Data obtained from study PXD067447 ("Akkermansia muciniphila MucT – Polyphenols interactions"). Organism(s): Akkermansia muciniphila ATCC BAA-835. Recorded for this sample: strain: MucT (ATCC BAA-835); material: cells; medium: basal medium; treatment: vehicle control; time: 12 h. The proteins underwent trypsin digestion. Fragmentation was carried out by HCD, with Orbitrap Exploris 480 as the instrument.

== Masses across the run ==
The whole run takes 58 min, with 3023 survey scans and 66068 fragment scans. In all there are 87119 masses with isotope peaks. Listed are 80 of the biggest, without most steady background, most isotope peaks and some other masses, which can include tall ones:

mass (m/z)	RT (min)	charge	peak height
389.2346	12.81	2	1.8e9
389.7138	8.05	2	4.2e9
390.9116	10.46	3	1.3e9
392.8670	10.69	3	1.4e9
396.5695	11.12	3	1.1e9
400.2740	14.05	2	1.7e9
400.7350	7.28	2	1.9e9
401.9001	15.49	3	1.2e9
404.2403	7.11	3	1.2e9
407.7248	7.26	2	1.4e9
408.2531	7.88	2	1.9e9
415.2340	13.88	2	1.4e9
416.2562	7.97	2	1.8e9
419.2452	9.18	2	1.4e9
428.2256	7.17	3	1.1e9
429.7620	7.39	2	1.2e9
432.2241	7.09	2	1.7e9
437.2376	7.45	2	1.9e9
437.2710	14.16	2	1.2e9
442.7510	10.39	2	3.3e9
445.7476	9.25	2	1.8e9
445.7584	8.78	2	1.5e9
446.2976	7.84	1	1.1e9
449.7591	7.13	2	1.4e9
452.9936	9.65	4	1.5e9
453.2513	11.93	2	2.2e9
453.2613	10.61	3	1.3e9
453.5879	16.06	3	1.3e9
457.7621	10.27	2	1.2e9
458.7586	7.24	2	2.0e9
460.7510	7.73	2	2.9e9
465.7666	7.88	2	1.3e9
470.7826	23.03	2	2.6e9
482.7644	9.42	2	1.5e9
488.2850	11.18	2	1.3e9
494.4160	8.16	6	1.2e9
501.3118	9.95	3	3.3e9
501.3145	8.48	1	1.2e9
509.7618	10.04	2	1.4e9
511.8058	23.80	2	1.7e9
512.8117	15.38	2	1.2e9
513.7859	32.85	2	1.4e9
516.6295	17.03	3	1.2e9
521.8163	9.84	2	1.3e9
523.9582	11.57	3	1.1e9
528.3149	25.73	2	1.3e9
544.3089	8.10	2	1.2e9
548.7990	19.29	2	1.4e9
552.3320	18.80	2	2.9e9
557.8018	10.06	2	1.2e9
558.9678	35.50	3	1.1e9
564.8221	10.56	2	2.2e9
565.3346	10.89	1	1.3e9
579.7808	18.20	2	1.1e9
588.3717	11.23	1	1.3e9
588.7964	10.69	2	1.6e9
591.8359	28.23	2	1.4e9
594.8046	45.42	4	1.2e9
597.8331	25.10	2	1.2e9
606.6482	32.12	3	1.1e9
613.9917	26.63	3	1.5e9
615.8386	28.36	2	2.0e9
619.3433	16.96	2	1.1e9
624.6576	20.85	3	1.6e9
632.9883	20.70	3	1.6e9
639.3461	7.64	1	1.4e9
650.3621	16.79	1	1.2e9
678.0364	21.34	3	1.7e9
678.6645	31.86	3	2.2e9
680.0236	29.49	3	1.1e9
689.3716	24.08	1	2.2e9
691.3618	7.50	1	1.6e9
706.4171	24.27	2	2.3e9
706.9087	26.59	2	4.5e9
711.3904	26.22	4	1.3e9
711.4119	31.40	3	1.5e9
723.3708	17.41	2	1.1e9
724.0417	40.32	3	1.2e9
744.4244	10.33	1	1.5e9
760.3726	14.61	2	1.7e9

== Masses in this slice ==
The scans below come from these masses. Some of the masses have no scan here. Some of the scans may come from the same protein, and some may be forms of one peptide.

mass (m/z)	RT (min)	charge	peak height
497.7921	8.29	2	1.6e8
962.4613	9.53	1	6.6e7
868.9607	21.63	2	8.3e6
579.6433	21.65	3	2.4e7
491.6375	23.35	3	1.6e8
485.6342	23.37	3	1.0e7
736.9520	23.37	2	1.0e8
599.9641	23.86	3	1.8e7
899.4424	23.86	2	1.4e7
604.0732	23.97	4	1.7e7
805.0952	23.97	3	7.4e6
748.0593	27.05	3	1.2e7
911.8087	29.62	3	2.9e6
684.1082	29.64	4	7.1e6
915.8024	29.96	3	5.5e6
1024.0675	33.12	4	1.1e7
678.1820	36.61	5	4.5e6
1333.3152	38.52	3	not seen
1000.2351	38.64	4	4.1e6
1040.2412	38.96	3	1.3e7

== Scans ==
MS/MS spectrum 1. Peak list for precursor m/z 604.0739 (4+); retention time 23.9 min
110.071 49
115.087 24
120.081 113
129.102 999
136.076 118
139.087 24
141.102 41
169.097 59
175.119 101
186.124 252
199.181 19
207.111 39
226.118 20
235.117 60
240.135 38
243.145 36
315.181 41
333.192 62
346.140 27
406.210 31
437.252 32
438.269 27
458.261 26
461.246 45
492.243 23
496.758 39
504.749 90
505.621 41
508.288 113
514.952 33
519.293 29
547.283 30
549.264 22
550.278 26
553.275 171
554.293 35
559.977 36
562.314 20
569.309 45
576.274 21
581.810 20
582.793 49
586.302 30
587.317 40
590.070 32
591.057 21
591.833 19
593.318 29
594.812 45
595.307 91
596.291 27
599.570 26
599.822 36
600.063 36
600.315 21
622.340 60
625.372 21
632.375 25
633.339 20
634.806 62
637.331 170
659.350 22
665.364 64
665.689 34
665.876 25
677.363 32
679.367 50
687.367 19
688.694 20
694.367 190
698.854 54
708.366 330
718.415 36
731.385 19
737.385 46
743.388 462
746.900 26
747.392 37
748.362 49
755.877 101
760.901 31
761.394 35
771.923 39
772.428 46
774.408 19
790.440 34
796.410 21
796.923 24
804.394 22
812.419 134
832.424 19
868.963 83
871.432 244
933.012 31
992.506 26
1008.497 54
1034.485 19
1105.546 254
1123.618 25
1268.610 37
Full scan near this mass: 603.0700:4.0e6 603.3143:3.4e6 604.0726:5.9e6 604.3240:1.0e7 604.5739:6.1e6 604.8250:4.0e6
Peak labels: 175.119 y1 +R | 437.252 y3 +YV | 508.288 y4 +A | 637.331 y5 +E | 708.366 y6 +A | 871.432 y7 +Y | 1008.497 y8 +H | 504.749 y8^2 | 1105.546 y9 +P | 553.275 y9^2 | 1268.610 y10 +Y | 634.806 y10^2 | 698.854 y11^2 +K | 755.877 y12^2 +N | 812.419 y13^2 +L | 868.963 y14^2 +L | 933.012 y15^2 +K | 622.340 y15^3 | 694.367 y17^3 +SE | 743.388 y18^3 +F | 186.124 b2 +GK | 333.192 b3 +F | 549.264 b5 +SE | 677.363 b6 +K | 790.440 b7 +L | 771.923 b13^2 | 514.952 b13^3 | 569.309 b14^3 +Y | 169.097 b2-NH3 | 315.181 b3-H2O | 659.350 b6-H2O | 772.428 b7-H2O | 599.570 prec-H2O^4 | 599.822 prec-NH3^4 | 243.145 internal NK | 406.210 internal NKY | 458.261 internal SEKL | 492.243 internal KFSE | 519.293 internal LNKY | 110.071 Imm-H | 120.081 Imm-F | 136.076 Imm-Y
Putative peptide: GKFSEKLLNKYPHYAEAYVR
Posterior probability: 99%
Protein: Uncharacterized protein (Amuc_2112, B2UPP3)

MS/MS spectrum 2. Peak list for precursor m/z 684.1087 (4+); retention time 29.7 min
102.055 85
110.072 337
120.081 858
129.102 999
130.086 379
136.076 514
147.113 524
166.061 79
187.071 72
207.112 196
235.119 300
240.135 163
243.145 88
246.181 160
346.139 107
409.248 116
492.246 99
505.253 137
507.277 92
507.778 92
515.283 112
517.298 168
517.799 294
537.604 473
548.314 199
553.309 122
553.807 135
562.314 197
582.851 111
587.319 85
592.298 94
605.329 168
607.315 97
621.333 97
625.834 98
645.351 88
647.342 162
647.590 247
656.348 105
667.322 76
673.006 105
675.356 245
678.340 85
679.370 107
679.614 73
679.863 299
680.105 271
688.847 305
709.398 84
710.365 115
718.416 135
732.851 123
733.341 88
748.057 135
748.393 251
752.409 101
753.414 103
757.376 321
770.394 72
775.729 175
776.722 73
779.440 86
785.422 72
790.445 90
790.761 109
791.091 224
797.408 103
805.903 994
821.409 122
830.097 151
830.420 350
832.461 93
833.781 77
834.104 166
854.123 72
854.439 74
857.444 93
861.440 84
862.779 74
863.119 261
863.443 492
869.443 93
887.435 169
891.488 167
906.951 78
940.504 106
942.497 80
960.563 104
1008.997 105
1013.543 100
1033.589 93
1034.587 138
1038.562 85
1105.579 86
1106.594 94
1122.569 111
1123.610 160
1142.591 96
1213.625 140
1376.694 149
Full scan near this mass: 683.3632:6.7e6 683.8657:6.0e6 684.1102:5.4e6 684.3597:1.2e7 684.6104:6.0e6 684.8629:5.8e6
Peak labels: 147.113 y1 +K | 246.181 y2 +V | 409.248 y3 +Y | 779.440 y6 +VRD | 942.497 y7 +Y | 1013.543 y8 +A | 507.277 y8^2 | 1142.591 y9 +E | 1213.625 y10 +A | 607.315 y10^2 | 1376.694 y11 +Y | 688.847 y11^2 | 757.376 y12^2 +H | 505.253 y12^3 | 805.903 y13^2 +P | 537.604 y13^3 | 887.435 y14^2 +Y | 710.365 y17^3 +LNK | 748.057 y18^3 +L | 790.761 y19^3 +K | 833.781 y20^3 +E | 862.779 y21^3 +S | 647.342 y21^4 | 492.246 b4 | 605.329 b5 +L | 718.416 b6 +L | 832.461 b7 +N | 960.563 b8 +K | 1123.610 b9 +Y | 562.314 b9^2 | 679.370 b11^2 +PH | 1105.579 b18^2 | 775.729 b19^3 +D | 830.097 b20^3 +Y | 863.119 b21^3 +V | 129.102 y1-H2O | 130.086 y1-NH3 | 346.139 b3-H2O | 587.319 b5-H2O | 1106.594 b9-NH3 | 553.309 b9-H2O^2 | 553.807 b9-NH3^2 | 207.112 a2 | 679.614 prec-H2O^4 | 679.863 prec-NH3^4 | 235.119 internal PH | 243.145 internal NK | 102.055 Imm-E | 110.072 Imm-H | 120.081 Imm-F | 136.076 Imm-Y | 507.778 y8^2 M+1 | 647.590 y21^4 M+1 | 748.393 y18^3 M+1 | 791.091 y19^3 M+1
Putative peptide: FSEKLLNKYPHYAEAYVRDYVK
Posterior probability: 99%
Protein: Uncharacterized protein (Amuc_2112, B2UPP3)

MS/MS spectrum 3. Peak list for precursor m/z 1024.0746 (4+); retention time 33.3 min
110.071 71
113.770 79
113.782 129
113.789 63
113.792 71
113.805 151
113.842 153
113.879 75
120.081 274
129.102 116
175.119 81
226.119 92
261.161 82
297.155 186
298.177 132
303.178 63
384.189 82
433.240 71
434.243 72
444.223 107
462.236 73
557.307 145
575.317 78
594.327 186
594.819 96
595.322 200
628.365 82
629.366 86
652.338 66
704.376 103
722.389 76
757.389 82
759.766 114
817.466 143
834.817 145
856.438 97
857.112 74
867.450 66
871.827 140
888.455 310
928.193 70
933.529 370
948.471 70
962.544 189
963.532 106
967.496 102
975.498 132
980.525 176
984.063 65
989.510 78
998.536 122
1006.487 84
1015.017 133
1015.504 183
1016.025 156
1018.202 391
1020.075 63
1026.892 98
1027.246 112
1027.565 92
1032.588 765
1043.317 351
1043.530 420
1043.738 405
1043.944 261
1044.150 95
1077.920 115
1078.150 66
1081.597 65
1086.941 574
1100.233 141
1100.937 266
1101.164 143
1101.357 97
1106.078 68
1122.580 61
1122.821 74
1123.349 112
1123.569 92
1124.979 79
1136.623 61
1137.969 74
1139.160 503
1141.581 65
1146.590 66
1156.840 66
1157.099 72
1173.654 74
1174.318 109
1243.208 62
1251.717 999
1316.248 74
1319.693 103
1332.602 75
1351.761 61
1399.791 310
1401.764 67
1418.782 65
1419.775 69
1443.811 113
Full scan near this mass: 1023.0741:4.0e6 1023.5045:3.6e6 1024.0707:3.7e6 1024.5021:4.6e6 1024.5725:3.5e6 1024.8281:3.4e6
Peak labels: 175.119 y1 +R | 1139.160 y21^2 | 759.766 y21^3 | 1251.717 y23^2 +PQ | 834.817 y23^3 | 1399.791 y26^2 +PAQ | 933.529 y26^3 | 962.544 y27^3 +S | 1032.588 y29^3 +PL | 1086.941 y30^3 +Y | 1173.654 y32^3 +FL | 462.236 b5 | 575.317 b6 +L | 722.389 b7 +F | 998.536 b9 +LY | 1243.208 y23-NH3^2 | 444.223 b5-H2O | 557.307 b6-H2O | 704.376 b7-H2O | 817.466 b8-H2O | 980.525 b9-H2O | 434.243 a5 | 297.155 internal PAQ | 298.177 internal PLS | 384.189 internal SPAQ | 594.327 internal PLSPAQ | 110.071 Imm-H | 120.081 Imm-F
Putative peptide: GFGTVLFLYPLSPAQPQPAAAHAQALRPAKKPQQPQLR
Posterior probability: 90%
Protein: Uncharacterized protein (Amuc_2112, B2UPP3)

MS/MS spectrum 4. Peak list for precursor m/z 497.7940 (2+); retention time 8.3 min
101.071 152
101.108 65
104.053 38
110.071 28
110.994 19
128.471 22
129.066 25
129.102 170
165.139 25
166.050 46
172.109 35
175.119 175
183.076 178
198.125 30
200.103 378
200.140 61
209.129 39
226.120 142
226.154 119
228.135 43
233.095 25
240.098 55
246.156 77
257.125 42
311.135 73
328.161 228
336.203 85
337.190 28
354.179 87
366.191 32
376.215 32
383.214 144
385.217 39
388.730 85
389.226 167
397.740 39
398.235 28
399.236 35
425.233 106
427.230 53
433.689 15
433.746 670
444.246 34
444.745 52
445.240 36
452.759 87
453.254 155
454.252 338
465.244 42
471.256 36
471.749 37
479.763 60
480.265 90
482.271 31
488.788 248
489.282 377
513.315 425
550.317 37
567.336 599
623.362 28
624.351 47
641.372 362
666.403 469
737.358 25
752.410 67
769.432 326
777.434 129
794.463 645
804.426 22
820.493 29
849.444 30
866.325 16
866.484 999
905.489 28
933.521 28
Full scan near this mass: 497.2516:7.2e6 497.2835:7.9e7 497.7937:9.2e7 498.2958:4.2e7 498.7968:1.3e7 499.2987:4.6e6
Peak labels: 175.119 y1 +R | 513.315 y4 +PQL | 641.372 y5 +Q | 769.432 y6 +Q | 385.217 y6^2 | 866.484 y7 +P | 433.746 y7^2 | 226.154 b2 +KP | 482.271 b4 +QQ | 399.236 y3-NH3 | 624.351 y5-NH3 | 752.410 y6-NH3 | 425.233 y7-NH3^2 | 209.129 b2-NH3 | 336.203 b3-H2O | 337.190 b3-NH3 | 465.244 b4-NH3 | 101.108 a1 | 488.788 prec-H2O^2 | 489.282 prec-NH3^2 | 198.125 internal PQ-CO | 226.120 internal PQ | 257.125 internal QQ | 354.179 internal PQQ | 101.071 Imm-Q
Putative peptide: KPQQPQLR
Posterior probability: 99%
Protein: Uncharacterized protein (Amuc_2112, B2UPP3)
Looks chimeric with: AQQVLAHAR/2 at m/z 497.28, with 200.103 b2 | 246.156 y2 | 328.161 b3 | 383.214 y3 | 427.230 b4 | 454.252 y4 | 567.336 y5 | 666.403 y6 | 794.463 y7

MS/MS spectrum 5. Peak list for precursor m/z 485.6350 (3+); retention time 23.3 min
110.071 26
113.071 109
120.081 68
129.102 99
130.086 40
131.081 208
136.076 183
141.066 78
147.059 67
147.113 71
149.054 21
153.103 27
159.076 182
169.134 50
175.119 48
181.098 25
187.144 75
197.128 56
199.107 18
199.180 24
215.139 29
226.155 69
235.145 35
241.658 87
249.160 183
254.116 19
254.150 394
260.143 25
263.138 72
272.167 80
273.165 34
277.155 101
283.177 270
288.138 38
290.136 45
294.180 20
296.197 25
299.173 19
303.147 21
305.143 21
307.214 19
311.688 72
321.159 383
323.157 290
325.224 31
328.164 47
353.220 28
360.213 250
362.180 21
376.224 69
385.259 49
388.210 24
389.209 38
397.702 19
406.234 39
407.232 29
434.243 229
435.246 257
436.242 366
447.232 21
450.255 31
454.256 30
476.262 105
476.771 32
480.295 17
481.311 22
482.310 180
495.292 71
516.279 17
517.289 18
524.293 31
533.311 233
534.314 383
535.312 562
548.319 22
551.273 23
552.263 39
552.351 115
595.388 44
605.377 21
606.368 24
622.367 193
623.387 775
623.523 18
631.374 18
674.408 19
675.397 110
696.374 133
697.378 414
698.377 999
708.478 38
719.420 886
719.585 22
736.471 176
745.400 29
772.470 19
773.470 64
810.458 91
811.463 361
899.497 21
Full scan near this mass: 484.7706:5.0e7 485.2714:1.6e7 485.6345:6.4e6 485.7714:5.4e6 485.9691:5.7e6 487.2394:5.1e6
Peak labels: 175.119 y1 +R | 385.259 y3 +LP | 482.310 y4 +P | 241.658 y4^2 | 283.177 y5^2 +T[Dehydrated] | 622.367 y6 +G | 311.688 y6^2 | 719.420 y7 +P | 360.213 y7^2 | 226.155 b2 +KP | 325.224 b3 +V | 481.311 b5 +VG | 552.351 b6 +A | 623.387 b7 +A | 736.471 b8 +I | 548.319 y5-NH3 | 307.214 b3-H2O | 605.377 b7-H2O | 708.478 a8 | 294.180 internal T[Dehydrated]PL | 296.197 internal PVV | 299.173 internal VGAA | 353.220 internal PVVG | 495.292 internal PVVGAA
Putative peptide: KPVVGAAIPGT[Dehydrated]PLPR
Posterior probability: 90%
Protein: Uncharacterized protein (Amuc_2112, B2UPP3)

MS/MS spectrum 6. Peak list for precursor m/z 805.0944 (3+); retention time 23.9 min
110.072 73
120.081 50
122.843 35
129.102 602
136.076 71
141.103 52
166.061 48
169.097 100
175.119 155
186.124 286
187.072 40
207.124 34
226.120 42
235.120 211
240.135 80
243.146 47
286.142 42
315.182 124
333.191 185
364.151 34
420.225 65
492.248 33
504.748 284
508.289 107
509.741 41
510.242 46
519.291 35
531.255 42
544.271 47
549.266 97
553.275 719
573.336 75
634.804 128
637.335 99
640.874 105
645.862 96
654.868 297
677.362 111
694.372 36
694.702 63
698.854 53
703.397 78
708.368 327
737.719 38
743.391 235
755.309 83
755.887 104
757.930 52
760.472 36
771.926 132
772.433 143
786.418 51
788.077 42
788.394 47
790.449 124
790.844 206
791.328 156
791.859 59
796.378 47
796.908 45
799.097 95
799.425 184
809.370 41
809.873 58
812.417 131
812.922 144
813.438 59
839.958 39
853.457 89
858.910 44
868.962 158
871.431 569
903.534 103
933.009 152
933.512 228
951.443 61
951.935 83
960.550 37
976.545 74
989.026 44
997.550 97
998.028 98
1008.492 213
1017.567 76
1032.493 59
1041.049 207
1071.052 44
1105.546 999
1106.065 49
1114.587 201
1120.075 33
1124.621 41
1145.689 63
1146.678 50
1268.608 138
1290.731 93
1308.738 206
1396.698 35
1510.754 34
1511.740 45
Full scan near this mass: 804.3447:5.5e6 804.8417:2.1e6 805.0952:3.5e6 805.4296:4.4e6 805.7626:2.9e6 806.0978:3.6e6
The same neutral mass as scan 1, at another charge and at about the same time. The peaks in common include that scan's y10^2, y11^2, y12^2, y13^2, y14^2, y15^2, y17^3 and y18^3.
Peak labels: 175.119 y1 +R | 508.289 y4 +AYV | 637.335 y5 +E | 708.368 y6 +A | 871.431 y7 +Y | 1008.492 y8 +H | 504.748 y8^2 | 1105.546 y9 +P | 553.275 y9^2 | 1268.608 y10 +Y | 634.804 y10^2 | 1396.698 y11 +K | 698.854 y11^2 | 1510.754 y12 +N | 755.887 y12^2 | 812.417 y13^2 +L | 868.962 y14^2 +L | 933.009 y15^2 +K | 1041.049 y17^2 +SE | 694.372 y17^3 | 1114.587 y18^2 +F | 743.391 y18^3 | 186.124 b2 +GK | 333.191 b3 +F | 420.225 b4 +S | 549.266 b5 +E | 677.362 b6 +K | 790.449 b7 +L | 903.534 b8 +L | 1017.567 b9 +N | 573.336 b10^2 +K | 1308.738 b11 +Y | 654.868 b11^2 | 703.397 b12^2 +P | 771.926 b13^2 +H | 853.457 b14^2 +Y | 989.026 b17^2 +AEA | 1120.075 b19^2 +YV | 544.271 y9-H2O^2 | 1106.065 y18-NH3^2 | 169.097 b2-NH3 | 315.182 b3-H2O | 531.255 b5-H2O | 772.433 b7-H2O | 1290.731 b11-H2O | 645.862 b11-H2O^2 | 799.097 prec-H2O^3 | 799.425 prec-NH3^3 | 207.124 internal PH-CO | 235.120 internal PH | 243.146 internal NK | 364.151 internal FSE | 492.248 internal KFSE | 519.291 internal LNKY | 110.072 Imm-H | 120.081 Imm-F | 136.076 Imm-Y | 694.702 y17^3 M+1 | 812.922 y13^2 M+1 | 933.512 y15^2 M+1
Putative peptide: GKFSEKLLNKYPHYAEAYVR
Posterior probability: 99%
Protein: Uncharacterized protein (Amuc_2112, B2UPP3)

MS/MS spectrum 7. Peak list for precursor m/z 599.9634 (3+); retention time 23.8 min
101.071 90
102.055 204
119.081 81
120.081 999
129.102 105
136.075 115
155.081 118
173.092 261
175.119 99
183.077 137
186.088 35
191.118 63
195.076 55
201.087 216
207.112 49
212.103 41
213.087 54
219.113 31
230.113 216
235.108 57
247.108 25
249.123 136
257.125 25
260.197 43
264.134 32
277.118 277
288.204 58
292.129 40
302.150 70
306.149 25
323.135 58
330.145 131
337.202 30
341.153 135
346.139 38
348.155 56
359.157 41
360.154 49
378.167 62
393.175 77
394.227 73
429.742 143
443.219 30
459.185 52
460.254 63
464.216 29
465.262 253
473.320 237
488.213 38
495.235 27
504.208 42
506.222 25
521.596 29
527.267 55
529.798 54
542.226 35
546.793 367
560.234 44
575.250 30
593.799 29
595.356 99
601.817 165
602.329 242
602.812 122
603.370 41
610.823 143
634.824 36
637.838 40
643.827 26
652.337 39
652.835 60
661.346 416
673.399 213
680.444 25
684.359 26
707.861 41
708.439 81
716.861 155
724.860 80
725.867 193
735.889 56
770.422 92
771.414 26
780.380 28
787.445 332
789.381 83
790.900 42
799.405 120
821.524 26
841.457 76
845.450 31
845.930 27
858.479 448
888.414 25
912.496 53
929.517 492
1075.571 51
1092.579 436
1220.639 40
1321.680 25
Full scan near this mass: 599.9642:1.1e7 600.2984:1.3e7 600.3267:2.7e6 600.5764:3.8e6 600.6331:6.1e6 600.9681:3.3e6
Peak labels: 175.119 y1 +R | 288.204 y2 +L | 473.320 y4 +GK | 673.399 y6 +AE | 337.202 y6^2 | 787.445 y7 +N | 394.227 y7^2 | 858.479 y8 +A | 429.742 y8^2 | 929.517 y9 +A | 465.262 y9^2 | 1092.579 y10 +Y | 546.793 y10^2 | 1220.639 y11 +Q | 610.823 y11^2 | 1321.680 y12 +T | 661.346 y12^2 | 725.867 y13^2 +E | 799.405 y14^2 +F | 201.087 b2 +EA | 348.155 b3 +F | 770.422 y7-NH3 | 841.457 y8-NH3 | 912.496 y9-NH3 | 601.817 y11-H2O^2 | 652.337 y12-H2O^2 | 652.835 y12-NH3^2 | 716.861 y13-H2O^2 | 183.077 b2-H2O | 330.145 b3-H2O | 459.185 b4-H2O | 560.234 b5-H2O | 102.055 a1 | 173.092 a2 | 186.088 internal AN | 191.118 internal AF-CO | 207.112 internal YA-CO | 212.103 internal TQ-H2O | 219.113 internal AF | 230.113 internal TQ | 235.108 internal YA | 249.123 internal FE-CO | 257.125 internal AAN | 264.134 internal QY-CO | 277.118 internal FE | 292.129 internal QY | 359.157 internal ETQ | 360.154 internal FET-H2O | 378.167 internal FET | 393.175 internal TQY | 464.216 internal TQYA | 506.222 internal FETQ | 101.071 Imm-Q | 120.081 Imm-F | 136.075 Imm-Y
Putative peptide: EAFETQYAANAEGKLR
Posterior probability: 99%
Protein: Uncharacterized protein (Amuc_2112, B2UPP3)

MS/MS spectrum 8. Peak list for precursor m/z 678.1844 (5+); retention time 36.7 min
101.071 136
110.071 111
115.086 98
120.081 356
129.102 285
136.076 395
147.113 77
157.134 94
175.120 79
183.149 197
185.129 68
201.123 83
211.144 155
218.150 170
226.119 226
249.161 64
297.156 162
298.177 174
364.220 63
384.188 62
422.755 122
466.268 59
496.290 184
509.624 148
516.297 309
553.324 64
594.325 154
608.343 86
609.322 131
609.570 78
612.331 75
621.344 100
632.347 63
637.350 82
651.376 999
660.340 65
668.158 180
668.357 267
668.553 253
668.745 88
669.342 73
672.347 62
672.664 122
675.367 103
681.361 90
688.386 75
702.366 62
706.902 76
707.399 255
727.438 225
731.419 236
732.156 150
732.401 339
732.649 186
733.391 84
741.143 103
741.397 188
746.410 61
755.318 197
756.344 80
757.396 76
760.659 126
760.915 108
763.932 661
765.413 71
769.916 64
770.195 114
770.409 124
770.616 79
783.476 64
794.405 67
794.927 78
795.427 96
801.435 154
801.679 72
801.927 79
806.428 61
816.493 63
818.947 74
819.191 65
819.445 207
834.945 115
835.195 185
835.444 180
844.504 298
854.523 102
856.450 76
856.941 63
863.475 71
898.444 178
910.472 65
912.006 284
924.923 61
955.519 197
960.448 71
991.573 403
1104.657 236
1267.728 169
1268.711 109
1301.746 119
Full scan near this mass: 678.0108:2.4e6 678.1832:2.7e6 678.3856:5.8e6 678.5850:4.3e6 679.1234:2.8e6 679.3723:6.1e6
Peak labels: 147.113 y1 +K | 218.150 y2 +A | 854.523 y8 | 1301.746 y13 | 651.376 y13^2 | 763.932 y15^2 +PQ | 509.624 y15^3 | 863.475 y17^2 +AQ | 912.006 y18^2 +P | 608.343 y18^3 | 955.519 y19^2 +S | 637.350 y19^3 | 707.399 y21^3 +PL | 632.347 b6 | 731.419 b7 +V | 844.504 b8 +L | 422.755 b8^2 | 991.573 b9 +F | 496.290 b9^2 | 1104.657 b10 +L | 1267.728 b11 +Y | 129.102 y1-H2O | 201.123 y2-NH3 | 298.177 y3-NH3 | 819.445 y16-NH3^2 | 157.134 internal AL-CO | 183.149 internal PL-CO | 185.129 internal AL | 211.144 internal PL | 226.119 internal QP | 297.156 internal PAQ | 384.188 internal SPAQ | 466.268 internal PLSPA | 594.325 internal PLSPAQ | 101.071 Imm-Q | 110.071 Imm-H | 120.081 Imm-F | 136.076 Imm-Y
Putative peptide: LRGFGTVLFLYPLSPAQPQPAAAHAQALRPAK
Posterior probability: 90%
Protein: Uncharacterized protein (Amuc_2112, B2UPP3)

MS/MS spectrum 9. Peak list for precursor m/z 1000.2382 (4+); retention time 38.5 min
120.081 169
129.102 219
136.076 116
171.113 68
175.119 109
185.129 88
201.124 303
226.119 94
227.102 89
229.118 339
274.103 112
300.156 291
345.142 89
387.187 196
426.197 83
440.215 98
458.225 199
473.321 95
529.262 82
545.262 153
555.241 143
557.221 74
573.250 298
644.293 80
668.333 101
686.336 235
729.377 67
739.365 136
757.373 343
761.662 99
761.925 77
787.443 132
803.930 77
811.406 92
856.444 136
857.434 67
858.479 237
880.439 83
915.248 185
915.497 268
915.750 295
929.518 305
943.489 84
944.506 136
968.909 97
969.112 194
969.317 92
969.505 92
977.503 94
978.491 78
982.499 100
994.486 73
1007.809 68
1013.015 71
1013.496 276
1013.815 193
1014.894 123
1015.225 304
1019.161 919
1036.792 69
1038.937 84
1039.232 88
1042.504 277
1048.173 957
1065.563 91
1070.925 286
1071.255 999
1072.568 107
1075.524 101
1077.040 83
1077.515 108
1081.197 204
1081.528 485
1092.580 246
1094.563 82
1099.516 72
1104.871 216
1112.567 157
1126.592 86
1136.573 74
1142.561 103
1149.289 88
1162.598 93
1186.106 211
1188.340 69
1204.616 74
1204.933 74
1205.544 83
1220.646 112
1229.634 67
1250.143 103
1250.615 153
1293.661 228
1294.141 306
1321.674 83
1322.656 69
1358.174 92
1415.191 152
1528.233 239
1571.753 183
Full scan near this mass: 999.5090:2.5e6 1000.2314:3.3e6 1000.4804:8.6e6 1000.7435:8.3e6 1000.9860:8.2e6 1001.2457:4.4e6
Relative to scan 7, the neutral mass is about 2200.06 Da heavier. Shared peaks include that scan's y1, y4, y7, y8, y9, y10, y11 and y12.
Peak labels: 175.119 y1 +R | 473.321 y4 +GKL | 787.443 y7 +NAE | 858.479 y8 +A | 929.518 y9 +A | 1092.580 y10 +Y | 1220.646 y11 +Q | 1321.674 y12 +T | 977.503 y17^2 | 1013.015 y18^2 +A | 1077.040 y19^2 +Q | 1112.567 y20^2 +A | 1186.106 y21^2 +F | 1250.143 y22^2 +Q | 1293.661 y23^2 +S | 1358.174 y24^2 +E | 1415.191 y25^2 +N | 1528.233 y27^2 +PE | 1019.161 y27^3 | 1571.753 y28^2 +S | 1048.173 y28^3 | 1081.197 y29^3 +V | 1104.871 y30^3 +A | 1142.561 y31^3 +L | 229.118 b2 +DL | 300.156 b3 +A | 387.187 b4 +S | 573.250 b6 +GE | 686.336 b7 +L | 757.373 b8 +A | 856.444 b9 +V | 943.489 b10 +S | 426.197 b5-H2O | 555.241 b6-H2O | 668.333 b7-H2O | 739.365 b8-H2O | 201.124 a2 | 545.262 a6 | 729.377 a8 | 171.113 internal AV | 185.129 internal LA | 227.102 internal PE | 274.103 internal SGE | 345.142 internal ESQ | 557.221 internal PENES | 120.081 Imm-F | 136.076 Imm-Y | 1081.528 y29^3 M+1
Putative peptide: DLASGELAVSPENESQFAQAREAFETQYAANAEGKLR
Posterior probability: 99%
Protein: Uncharacterized protein (Amuc_2112, B2UPP3)

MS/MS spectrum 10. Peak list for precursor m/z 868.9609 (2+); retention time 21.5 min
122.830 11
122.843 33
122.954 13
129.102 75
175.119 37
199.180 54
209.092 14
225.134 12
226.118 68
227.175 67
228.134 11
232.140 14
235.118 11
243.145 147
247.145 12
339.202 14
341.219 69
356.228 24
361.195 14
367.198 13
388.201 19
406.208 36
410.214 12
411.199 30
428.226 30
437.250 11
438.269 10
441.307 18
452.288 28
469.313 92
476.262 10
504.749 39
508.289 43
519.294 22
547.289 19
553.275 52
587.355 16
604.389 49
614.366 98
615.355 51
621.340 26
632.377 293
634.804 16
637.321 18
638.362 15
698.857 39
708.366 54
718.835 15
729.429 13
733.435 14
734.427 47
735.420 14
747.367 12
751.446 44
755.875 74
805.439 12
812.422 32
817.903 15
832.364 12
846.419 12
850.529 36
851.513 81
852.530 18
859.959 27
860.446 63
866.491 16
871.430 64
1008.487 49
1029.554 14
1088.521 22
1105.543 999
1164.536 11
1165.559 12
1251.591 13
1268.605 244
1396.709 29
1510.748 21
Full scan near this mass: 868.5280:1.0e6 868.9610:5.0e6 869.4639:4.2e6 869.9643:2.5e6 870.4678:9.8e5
Compared with scan 6, the neutral mass is about 676.35 Da lighter. Shared peaks include that scan's y9^2, y10, y10^2, y11, y11^2, y12, y12^2 and y13^2. Moved by the same mass: scan 6's b8 to 227.175 (b2 here), b9 to 341.219 (b3 here), b11 to 632.377 (b5 here).
Peak labels: 175.119 y1 +R | 437.250 y3 +YV | 508.289 y4 +A | 708.366 y6 +AE | 871.430 y7 +Y | 1008.487 y8 +H | 504.749 y8^2 | 1105.543 y9 +P | 553.275 y9^2 | 1268.605 y10 +Y | 634.804 y10^2 | 1396.709 y11 +K | 698.857 y11^2 | 1510.748 y12 +N | 755.875 y12^2 | 812.422 y13^2 +L | 227.175 b2 +LL | 341.219 b3 +N | 469.313 b4 +K | 632.377 b5 +Y | 729.429 b6 +P | 866.491 b7 +H | 1029.554 b8 +Y | 1088.521 y9-NH3 | 747.367 y12-NH3^2 | 452.288 b4-NH3 | 614.366 b5-H2O | 615.355 b5-NH3 | 199.180 a2 | 859.959 prec-H2O^2 | 860.446 prec-NH3^2 | 228.134 internal LN | 235.118 internal PH | 243.145 internal NK | 356.228 internal LNK | 406.208 internal NKY | 519.294 internal LNKY
Putative peptide: LLNKYPHYAEAYVR
Posterior probability: 99%
Protein: Uncharacterized protein (Amuc_2112, B2UPP3)

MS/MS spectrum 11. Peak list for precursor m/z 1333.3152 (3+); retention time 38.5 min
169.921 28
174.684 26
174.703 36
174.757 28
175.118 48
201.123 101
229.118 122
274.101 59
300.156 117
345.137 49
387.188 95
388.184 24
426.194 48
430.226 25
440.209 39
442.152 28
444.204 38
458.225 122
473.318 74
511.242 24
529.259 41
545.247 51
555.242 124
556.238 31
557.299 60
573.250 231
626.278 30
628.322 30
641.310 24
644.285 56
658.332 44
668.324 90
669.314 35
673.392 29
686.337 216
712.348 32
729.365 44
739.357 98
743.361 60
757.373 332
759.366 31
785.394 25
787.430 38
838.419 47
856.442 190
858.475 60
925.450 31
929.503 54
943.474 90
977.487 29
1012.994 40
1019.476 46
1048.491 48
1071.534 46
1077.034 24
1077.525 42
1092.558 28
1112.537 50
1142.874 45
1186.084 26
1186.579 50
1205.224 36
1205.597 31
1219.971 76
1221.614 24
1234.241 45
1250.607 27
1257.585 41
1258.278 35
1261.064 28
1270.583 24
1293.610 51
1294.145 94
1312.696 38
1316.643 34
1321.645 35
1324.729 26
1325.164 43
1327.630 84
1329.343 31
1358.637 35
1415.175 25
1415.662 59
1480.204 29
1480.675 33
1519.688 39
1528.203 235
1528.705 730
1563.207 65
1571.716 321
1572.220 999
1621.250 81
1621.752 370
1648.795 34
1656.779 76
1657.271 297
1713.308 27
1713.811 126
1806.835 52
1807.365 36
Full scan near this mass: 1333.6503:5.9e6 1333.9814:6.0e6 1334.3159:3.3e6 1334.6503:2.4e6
The same neutral mass as scan 9, in a different charge state and at about the same time. Recurring here: scan 9's y9, y10, y17^2, y18^2, y19^2, y21^2, y25^2 and y27^2.
Peak labels: 175.118 y1 +R | 473.318 y4 +GKL | 673.392 y6 +AE | 787.430 y7 +N | 858.475 y8 +A | 929.503 y9 +A | 1092.558 y10 +Y | 977.487 y17^2 | 1012.994 y18^2 +A | 1077.034 y19^2 +Q | 1112.537 y20^2 +A | 1186.084 y21^2 +F | 1293.610 y23^2 +SQ | 1415.175 y25^2 +NE | 1528.203 y27^2 +PE | 1571.716 y28^2 +S | 1621.250 y29^2 +V | 1656.779 y30^2 +A | 1713.308 y31^2 +L | 229.118 b2 +DL | 300.156 b3 +A | 387.188 b4 +S | 444.204 b5 +G | 573.250 b6 +E | 686.337 b7 +L | 757.373 b8 +A | 856.442 b9 +V | 943.474 b10 +S | 1519.688 y27-NH3^2 | 1563.207 y28-NH3^2 | 426.194 b5-H2O | 555.242 b6-H2O | 668.324 b7-H2O | 739.357 b8-H2O | 838.419 b9-H2O | 925.450 b10-H2O | 201.123 a2 | 658.332 a7 | 1327.630 prec-NH3^3 | 274.101 internal SGE | 345.137 internal ESQ | 1186.579 y21^2 M+1 | 1528.705 y27^2 M+1 | 1572.220 y28^2 M+1
Putative peptide: DLASGELAVSPENESQFAQAREAFETQYAANAEGKLR
Posterior probability: 99%
Protein: Uncharacterized protein (Amuc_2112, B2UPP3)

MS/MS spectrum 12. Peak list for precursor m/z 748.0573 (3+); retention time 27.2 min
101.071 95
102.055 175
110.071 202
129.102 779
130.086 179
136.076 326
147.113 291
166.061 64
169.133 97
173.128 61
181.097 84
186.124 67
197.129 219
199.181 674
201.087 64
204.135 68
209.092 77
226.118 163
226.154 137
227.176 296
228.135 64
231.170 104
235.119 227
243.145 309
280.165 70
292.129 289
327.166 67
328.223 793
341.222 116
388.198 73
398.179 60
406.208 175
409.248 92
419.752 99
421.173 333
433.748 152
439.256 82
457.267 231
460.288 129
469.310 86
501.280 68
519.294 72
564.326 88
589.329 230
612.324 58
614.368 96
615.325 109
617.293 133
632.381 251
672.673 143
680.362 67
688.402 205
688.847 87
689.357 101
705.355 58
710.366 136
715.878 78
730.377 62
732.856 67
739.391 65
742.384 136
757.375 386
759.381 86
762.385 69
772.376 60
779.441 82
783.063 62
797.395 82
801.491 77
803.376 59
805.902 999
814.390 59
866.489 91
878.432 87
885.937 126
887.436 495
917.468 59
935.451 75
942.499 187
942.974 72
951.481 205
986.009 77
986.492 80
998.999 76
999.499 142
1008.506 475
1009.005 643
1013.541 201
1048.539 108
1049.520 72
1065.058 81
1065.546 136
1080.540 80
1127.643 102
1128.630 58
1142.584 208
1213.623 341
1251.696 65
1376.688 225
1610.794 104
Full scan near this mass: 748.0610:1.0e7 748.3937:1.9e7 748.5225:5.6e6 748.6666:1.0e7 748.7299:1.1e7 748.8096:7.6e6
Compared with scan 2, this peptide measures about 491.26 Da lighter. Shared peaks include scan 2's y9, y10, y11, y11^2, y12^2, y13^2, y14^2 and y17^3. Shifted by that mass, divided by the ion's charge: that scan's b8 to 469.310 (b4 here), b11^2 to 433.748 (b7^2 here).
Peak labels: 147.113 y1 +K | 409.248 y3 +YV | 779.441 y6 +VRD | 942.499 y7 +Y | 1013.541 y8 +A | 1142.584 y9 +E | 1213.623 y10 +A | 1376.688 y11 +Y | 688.847 y11^2 | 757.375 y12^2 +H | 1610.794 y13 +P | 805.902 y13^2 | 887.436 y14^2 +Y | 951.481 y15^2 +K | 1008.506 y16^2 +N | 672.673 y16^3 | 1065.058 y17^2 +L | 710.366 y17^3 | 227.176 b2 +LL | 341.222 b3 +N | 469.310 b4 +K | 632.381 b5 +Y | 866.489 b7 +PH | 433.748 b7^2 | 615.325 b10^2 +YAE | 917.468 b15^2 | 998.999 b16^2 +Y | 1048.539 b17^2 +V | 129.102 y1-H2O | 130.086 y1-NH3 | 797.395 y13-NH3^2 | 878.432 y14-H2O^2 | 942.974 y15-NH3^2 | 999.499 y16-H2O^2 | 226.154 b4-H2O^2 | 614.368 b5-H2O | 199.181 a2 | 742.384 prec-NH3^3 | 201.087 internal AE | 228.135 internal LN | 235.119 internal PH | 243.145 internal NK | 406.208 internal NKY | 519.294 internal LNKY | 102.055 Imm-E | 110.071 Imm-H | 136.076 Imm-Y | 1009.005 y16^2 M+1
Putative peptide: LLNKYPHYAEAYVRDYVK
Posterior probability: 90%
Protein: Uncharacterized protein (Amuc_2112, B2UPP3)

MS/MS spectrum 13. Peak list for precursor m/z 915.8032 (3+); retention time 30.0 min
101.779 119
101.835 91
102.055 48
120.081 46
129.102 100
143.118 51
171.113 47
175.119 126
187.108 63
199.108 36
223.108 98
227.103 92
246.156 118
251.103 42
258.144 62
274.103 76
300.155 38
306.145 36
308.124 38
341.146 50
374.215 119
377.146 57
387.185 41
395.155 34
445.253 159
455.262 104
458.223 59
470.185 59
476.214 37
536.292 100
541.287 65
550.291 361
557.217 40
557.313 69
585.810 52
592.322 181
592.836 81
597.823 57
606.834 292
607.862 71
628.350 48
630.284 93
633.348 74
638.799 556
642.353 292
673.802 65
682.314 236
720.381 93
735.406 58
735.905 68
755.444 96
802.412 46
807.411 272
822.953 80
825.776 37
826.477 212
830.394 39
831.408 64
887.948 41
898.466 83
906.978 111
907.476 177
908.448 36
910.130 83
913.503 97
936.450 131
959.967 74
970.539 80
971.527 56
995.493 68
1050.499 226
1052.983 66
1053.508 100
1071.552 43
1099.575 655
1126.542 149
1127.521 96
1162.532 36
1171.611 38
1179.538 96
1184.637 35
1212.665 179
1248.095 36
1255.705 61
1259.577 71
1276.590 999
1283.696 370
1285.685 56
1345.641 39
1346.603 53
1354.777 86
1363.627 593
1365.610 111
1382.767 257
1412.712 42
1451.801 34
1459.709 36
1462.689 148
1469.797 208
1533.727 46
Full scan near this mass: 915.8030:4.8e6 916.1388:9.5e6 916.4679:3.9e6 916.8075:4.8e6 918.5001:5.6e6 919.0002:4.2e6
Peak labels: 175.119 y1 +R | 246.156 y2 +A | 374.215 y3 +Q | 445.253 y4 +A | 592.322 y5 +F | 720.381 y6 +Q | 807.411 y7 +S | 936.450 y8 +E | 1050.499 y9 +N | 1179.538 y10 +E | 1276.590 y11 +P | 638.799 y11^2 | 1363.627 y12 +S | 682.314 y12^2 | 1462.689 y13 +V | 1533.727 y14 +A | 171.113 b2 +GL | 642.353 b6 | 755.444 b7 +L | 826.477 b8 +A | 913.503 b9 +S | 970.539 b10 +G | 1099.575 b11 +E | 550.291 b11^2 | 1212.665 b12 +L | 606.834 b12^2 | 1283.696 b13 +A | 1382.767 b14 +V | 1469.797 b15 +S | 735.406 b15^2 | 1259.577 y11-NH3 | 630.284 y11-NH3^2 | 1346.603 y12-NH3 | 673.802 y12-NH3^2 | 541.287 b11-H2O^2 | 597.823 b12-H2O^2 | 633.348 b13-H2O^2 | 1451.801 b15-H2O | 143.118 a2 | 1255.705 a13 | 1354.777 a14 | 910.130 prec-NH3^3 | 187.108 internal VS | 199.108 internal PE-CO | 227.103 internal PE | 258.144 internal AVS | 274.103 internal SGE | 300.155 internal DLA | 341.146 internal PEN | 387.185 internal DLAS | 470.185 internal PENE | 557.217 internal PENES | 102.055 Imm-E | 120.081 Imm-F | 735.905 b15^2 M+1
Putative peptide: GLVTRDLASGELAVSPENESQFAQAR
Posterior probability: 99%
Protein: Uncharacterized protein (Amuc_2112, B2UPP3)

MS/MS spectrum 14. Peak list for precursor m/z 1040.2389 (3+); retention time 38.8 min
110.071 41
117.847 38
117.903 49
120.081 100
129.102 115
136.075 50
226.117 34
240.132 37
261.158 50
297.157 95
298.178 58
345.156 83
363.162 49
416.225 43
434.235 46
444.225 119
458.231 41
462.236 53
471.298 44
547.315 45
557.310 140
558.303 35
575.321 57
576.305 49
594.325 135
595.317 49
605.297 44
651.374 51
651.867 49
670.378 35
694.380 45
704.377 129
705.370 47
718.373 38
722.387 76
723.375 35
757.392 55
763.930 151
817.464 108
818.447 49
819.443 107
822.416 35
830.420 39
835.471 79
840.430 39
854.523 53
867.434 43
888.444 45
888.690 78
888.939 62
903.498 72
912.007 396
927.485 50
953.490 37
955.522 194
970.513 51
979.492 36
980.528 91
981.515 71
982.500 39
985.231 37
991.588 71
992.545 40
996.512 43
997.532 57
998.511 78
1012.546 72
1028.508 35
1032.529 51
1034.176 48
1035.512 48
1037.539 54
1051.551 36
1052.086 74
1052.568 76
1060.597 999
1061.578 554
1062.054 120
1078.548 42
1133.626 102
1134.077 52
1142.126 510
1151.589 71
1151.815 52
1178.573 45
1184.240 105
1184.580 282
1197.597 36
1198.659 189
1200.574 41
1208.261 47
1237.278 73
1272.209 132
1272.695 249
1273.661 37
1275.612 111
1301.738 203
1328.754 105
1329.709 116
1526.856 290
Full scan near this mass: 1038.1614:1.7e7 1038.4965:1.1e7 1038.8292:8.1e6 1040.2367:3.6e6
Peak labels: 471.298 y4 | 854.523 y8 | 991.588 y9 +H | 1301.738 y13 | 651.374 y13^2 | 1526.856 y15 +PQ | 763.930 y15^2 | 912.007 y18^2 +PAQ | 955.522 y19^2 +S | 1060.597 y21^2 +PL | 1142.126 y22^2 +Y | 1198.659 y23^2 +L | 1272.209 y24^2 +F | 1328.754 y25^2 +L | 363.162 b4 | 462.236 b5 +V | 575.321 b6 +L | 722.387 b7 +F | 835.471 b8 +L | 129.102 y1-H2O | 298.178 y3-NH3 | 594.325 y12-NH3^2 | 819.443 y16-NH3^2 | 903.498 y18-NH3^2 | 1052.086 y21-NH3^2 | 1133.626 y22-NH3^2 | 345.156 b4-H2O | 444.225 b5-H2O | 557.310 b6-H2O | 704.377 b7-H2O | 817.464 b8-H2O | 980.528 b9-H2O | 226.117 internal QP | 240.132 internal PAA | 261.158 internal LF | 297.157 internal PAQ | 110.071 Imm-H | 120.081 Imm-F | 136.075 Imm-Y
Putative peptide: GFGTVLFLYPLSPAQPQPAAAHAQALRPAK as its M+1 isotope
Posterior probability: 90%
Protein: Uncharacterized protein (Amuc_2112, B2UPP3)

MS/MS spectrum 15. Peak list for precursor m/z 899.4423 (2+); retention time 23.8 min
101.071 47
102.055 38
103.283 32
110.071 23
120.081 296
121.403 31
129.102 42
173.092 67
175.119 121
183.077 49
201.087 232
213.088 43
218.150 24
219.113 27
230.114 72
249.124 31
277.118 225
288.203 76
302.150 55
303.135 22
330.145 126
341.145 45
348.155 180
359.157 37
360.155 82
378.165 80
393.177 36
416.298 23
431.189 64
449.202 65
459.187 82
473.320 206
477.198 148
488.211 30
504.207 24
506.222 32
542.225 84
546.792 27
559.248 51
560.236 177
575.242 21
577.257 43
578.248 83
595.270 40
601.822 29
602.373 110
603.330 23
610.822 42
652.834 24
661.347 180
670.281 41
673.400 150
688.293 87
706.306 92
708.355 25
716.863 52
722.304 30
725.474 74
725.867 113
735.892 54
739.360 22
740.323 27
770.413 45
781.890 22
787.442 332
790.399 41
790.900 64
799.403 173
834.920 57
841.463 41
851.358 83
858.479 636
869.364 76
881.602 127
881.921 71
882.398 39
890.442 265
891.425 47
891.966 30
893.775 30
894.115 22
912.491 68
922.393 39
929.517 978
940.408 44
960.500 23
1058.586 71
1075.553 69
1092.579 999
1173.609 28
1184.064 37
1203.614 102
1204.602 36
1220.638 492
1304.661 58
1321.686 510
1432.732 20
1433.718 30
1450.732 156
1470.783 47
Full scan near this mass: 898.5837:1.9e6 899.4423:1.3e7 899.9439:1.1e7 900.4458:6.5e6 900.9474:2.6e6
Same neutral mass as scan 7, in a different charge state and at about the same time. Shared peaks include scan 7's y10, y10^2, y11, y11^2, y12, y12^2, y13^2 and y14^2.
Peak labels: 175.119 y1 +R | 288.203 y2 +L | 416.298 y3 +K | 473.320 y4 +G | 673.400 y6 +AE | 787.442 y7 +N | 858.479 y8 +A | 929.517 y9 +A | 1092.579 y10 +Y | 546.792 y10^2 | 1220.638 y11 +Q | 610.822 y11^2 | 1321.686 y12 +T | 661.347 y12^2 | 1450.732 y13 +E | 725.867 y13^2 | 799.403 y14^2 +F | 834.920 y15^2 +A | 201.087 b2 +EA | 348.155 b3 +F | 477.198 b4 +E | 578.248 b5 +T | 706.306 b6 +Q | 869.364 b7 +Y | 940.408 b8 +A | 770.413 y7-NH3 | 912.491 y9-NH3 | 1075.553 y10-NH3 | 1203.614 y11-NH3 | 601.822 y11-H2O^2 | 1304.661 y12-NH3 | 652.834 y12-NH3^2 | 716.863 y13-H2O^2 | 790.399 y14-H2O^2 | 183.077 b2-H2O | 330.145 b3-H2O | 459.187 b4-H2O | 560.236 b5-H2O | 688.293 b6-H2O | 851.358 b7-H2O | 922.393 b8-H2O | 102.055 a1 | 173.092 a2 | 449.202 a4 | 890.442 prec-H2O^2 | 219.113 internal AF | 230.114 internal TQ | 249.124 internal FE-CO | 277.118 internal FE | 341.145 internal ETQ-H2O | 359.157 internal ETQ | 360.155 internal FET-H2O | 378.165 internal FET | 393.177 internal TQY | 506.222 internal FETQ | 101.071 Imm-Q | 120.081 Imm-F | 790.900 y14-H2O^2 M+1
Putative peptide: EAFETQYAANAEGKLR
Posterior probability: 99%
Protein: Uncharacterized protein (Amuc_2112, B2UPP3)

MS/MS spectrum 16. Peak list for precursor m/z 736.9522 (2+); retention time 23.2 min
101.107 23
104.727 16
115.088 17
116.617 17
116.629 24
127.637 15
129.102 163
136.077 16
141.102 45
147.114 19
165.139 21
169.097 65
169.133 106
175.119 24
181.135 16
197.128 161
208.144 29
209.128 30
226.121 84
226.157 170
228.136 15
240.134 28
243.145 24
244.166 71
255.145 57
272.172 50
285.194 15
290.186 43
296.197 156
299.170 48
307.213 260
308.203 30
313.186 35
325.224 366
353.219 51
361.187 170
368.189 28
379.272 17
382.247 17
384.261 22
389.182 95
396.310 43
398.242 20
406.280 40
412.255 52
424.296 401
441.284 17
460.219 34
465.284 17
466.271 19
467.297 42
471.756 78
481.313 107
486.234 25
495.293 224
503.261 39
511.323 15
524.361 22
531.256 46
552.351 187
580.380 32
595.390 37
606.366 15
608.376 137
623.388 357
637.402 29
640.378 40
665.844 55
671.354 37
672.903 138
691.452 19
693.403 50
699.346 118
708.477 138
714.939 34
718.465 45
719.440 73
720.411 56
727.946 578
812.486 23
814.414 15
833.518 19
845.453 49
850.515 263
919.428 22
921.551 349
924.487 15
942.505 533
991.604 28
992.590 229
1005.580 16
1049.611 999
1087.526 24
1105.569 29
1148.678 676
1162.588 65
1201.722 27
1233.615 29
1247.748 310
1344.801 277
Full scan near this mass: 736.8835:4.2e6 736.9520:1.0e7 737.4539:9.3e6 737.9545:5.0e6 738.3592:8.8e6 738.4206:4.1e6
Against scan 5, this peptide measures about 18.01 Da heavier. Shared peaks include scan 5's b2, b3, b5, b6, b7 and y1. Shifted by that mass: scan 5's y6 to 640.378.
Peak labels: 175.119 y1 +R | 272.172 y2 +P | 640.378 y6 | 850.515 y8 +IP | 921.551 y9 +A | 992.590 y10 +A | 1049.611 y11 +G | 1148.678 y12 +V | 1247.748 y13 +V | 1344.801 y14 +P | 672.903 y14^2 | 226.157 b2 +KP | 325.224 b3 +V | 424.296 b4 +V | 481.313 b5 +G | 552.351 b6 +A | 623.388 b7 +A | 833.518 b9 +IP | 991.604 b11 +GT | 1201.722 b13 +PL | 255.145 y2-NH3 | 465.284 y4-NH3 | 720.411 y7-NH3 | 208.144 b2-H2O | 209.128 b2-NH3 | 307.213 b3-H2O | 406.280 b4-H2O | 606.366 b7-NH3 | 718.465 b8-H2O | 719.440 b8-NH3 | 101.107 a1 | 595.390 a7 | 727.946 prec-H2O^2 | 169.133 internal PV-CO | 197.128 internal PV | 228.136 internal VGA | 296.197 internal PVV | 299.170 internal VGAA | 313.186 internal GAAI | 353.219 internal PVVG | 495.293 internal PVVGAA
Putative peptide: KPVVGAAIPGTPLPR
Posterior probability: 99%
Protein: Uncharacterized protein (Amuc_2112, B2UPP3)
Looks chimeric with: AAPAGYPPNYGGIPK/2 at m/z 736.88, with 147.114 y1 | 240.134 b3 | 244.166 y2 | 531.256 b6 | 845.453 y8 | 942.505 y9 | 1105.569 y10 | 1162.588 y11

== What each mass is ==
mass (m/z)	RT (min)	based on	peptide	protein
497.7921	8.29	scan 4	KPQQPQLR	Uncharacterized protein (B2UPP3)
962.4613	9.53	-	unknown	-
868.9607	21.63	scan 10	LLNKYPHYAEAYVR	Uncharacterized protein (B2UPP3)
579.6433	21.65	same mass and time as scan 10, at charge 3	LLNKYPHYAEAYVR	Uncharacterized protein (B2UPP3)
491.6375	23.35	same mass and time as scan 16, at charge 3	KPVVGAAIPGTPLPR	Uncharacterized protein (B2UPP3)
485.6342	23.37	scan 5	KPVVGAAIPGT[Dehydrated]PLPR	Uncharacterized protein (B2UPP3)
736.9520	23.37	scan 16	KPVVGAAIPGTPLPR	Uncharacterized protein (B2UPP3)
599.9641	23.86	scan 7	EAFETQYAANAEGKLR	Uncharacterized protein (B2UPP3)
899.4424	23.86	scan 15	EAFETQYAANAEGKLR	Uncharacterized protein (B2UPP3)
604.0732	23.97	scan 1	GKFSEKLLNKYPHYAEAYVR	Uncharacterized protein (B2UPP3)
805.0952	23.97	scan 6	GKFSEKLLNKYPHYAEAYVR	Uncharacterized protein (B2UPP3)
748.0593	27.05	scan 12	LLNKYPHYAEAYVRDYVK	Uncharacterized protein (B2UPP3)
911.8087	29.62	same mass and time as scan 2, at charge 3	FSEKLLNKYPHYAEAYVRDYVK	Uncharacterized protein (B2UPP3)
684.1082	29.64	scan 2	FSEKLLNKYPHYAEAYVRDYVK	Uncharacterized protein (B2UPP3)
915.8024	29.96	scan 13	GLVTRDLASGELAVSPENESQFAQAR	Uncharacterized protein (B2UPP3)
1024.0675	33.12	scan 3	GFGTVLFLYPLSPAQPQPAAAHAQALRPAKKPQQPQLR	Uncharacterized protein (B2UPP3)
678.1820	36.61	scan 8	LRGFGTVLFLYPLSPAQPQPAAAHAQALRPAK	Uncharacterized protein (B2UPP3)
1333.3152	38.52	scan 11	DLASGELAVSPENESQFAQAREAFETQYAANAEGKLR	Uncharacterized protein (B2UPP3)
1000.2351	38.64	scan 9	DLASGELAVSPENESQFAQAREAFETQYAANAEGKLR	Uncharacterized protein (B2UPP3)
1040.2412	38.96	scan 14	GFGTVLFLYPLSPAQPQPAAAHAQALRPAK as its M+1 isotope	Uncharacterized protein (B2UPP3)

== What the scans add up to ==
- Scans 1, 2, 3, 4, 5, 6, 7, 8, 9, 10, 11, 12, 13, 14, 15 and 16: 12 peptides of Uncharacterized protein (Amuc_2112, B2UPP3). These scans cover residues 52-146 and 258-281 of its 969 residues.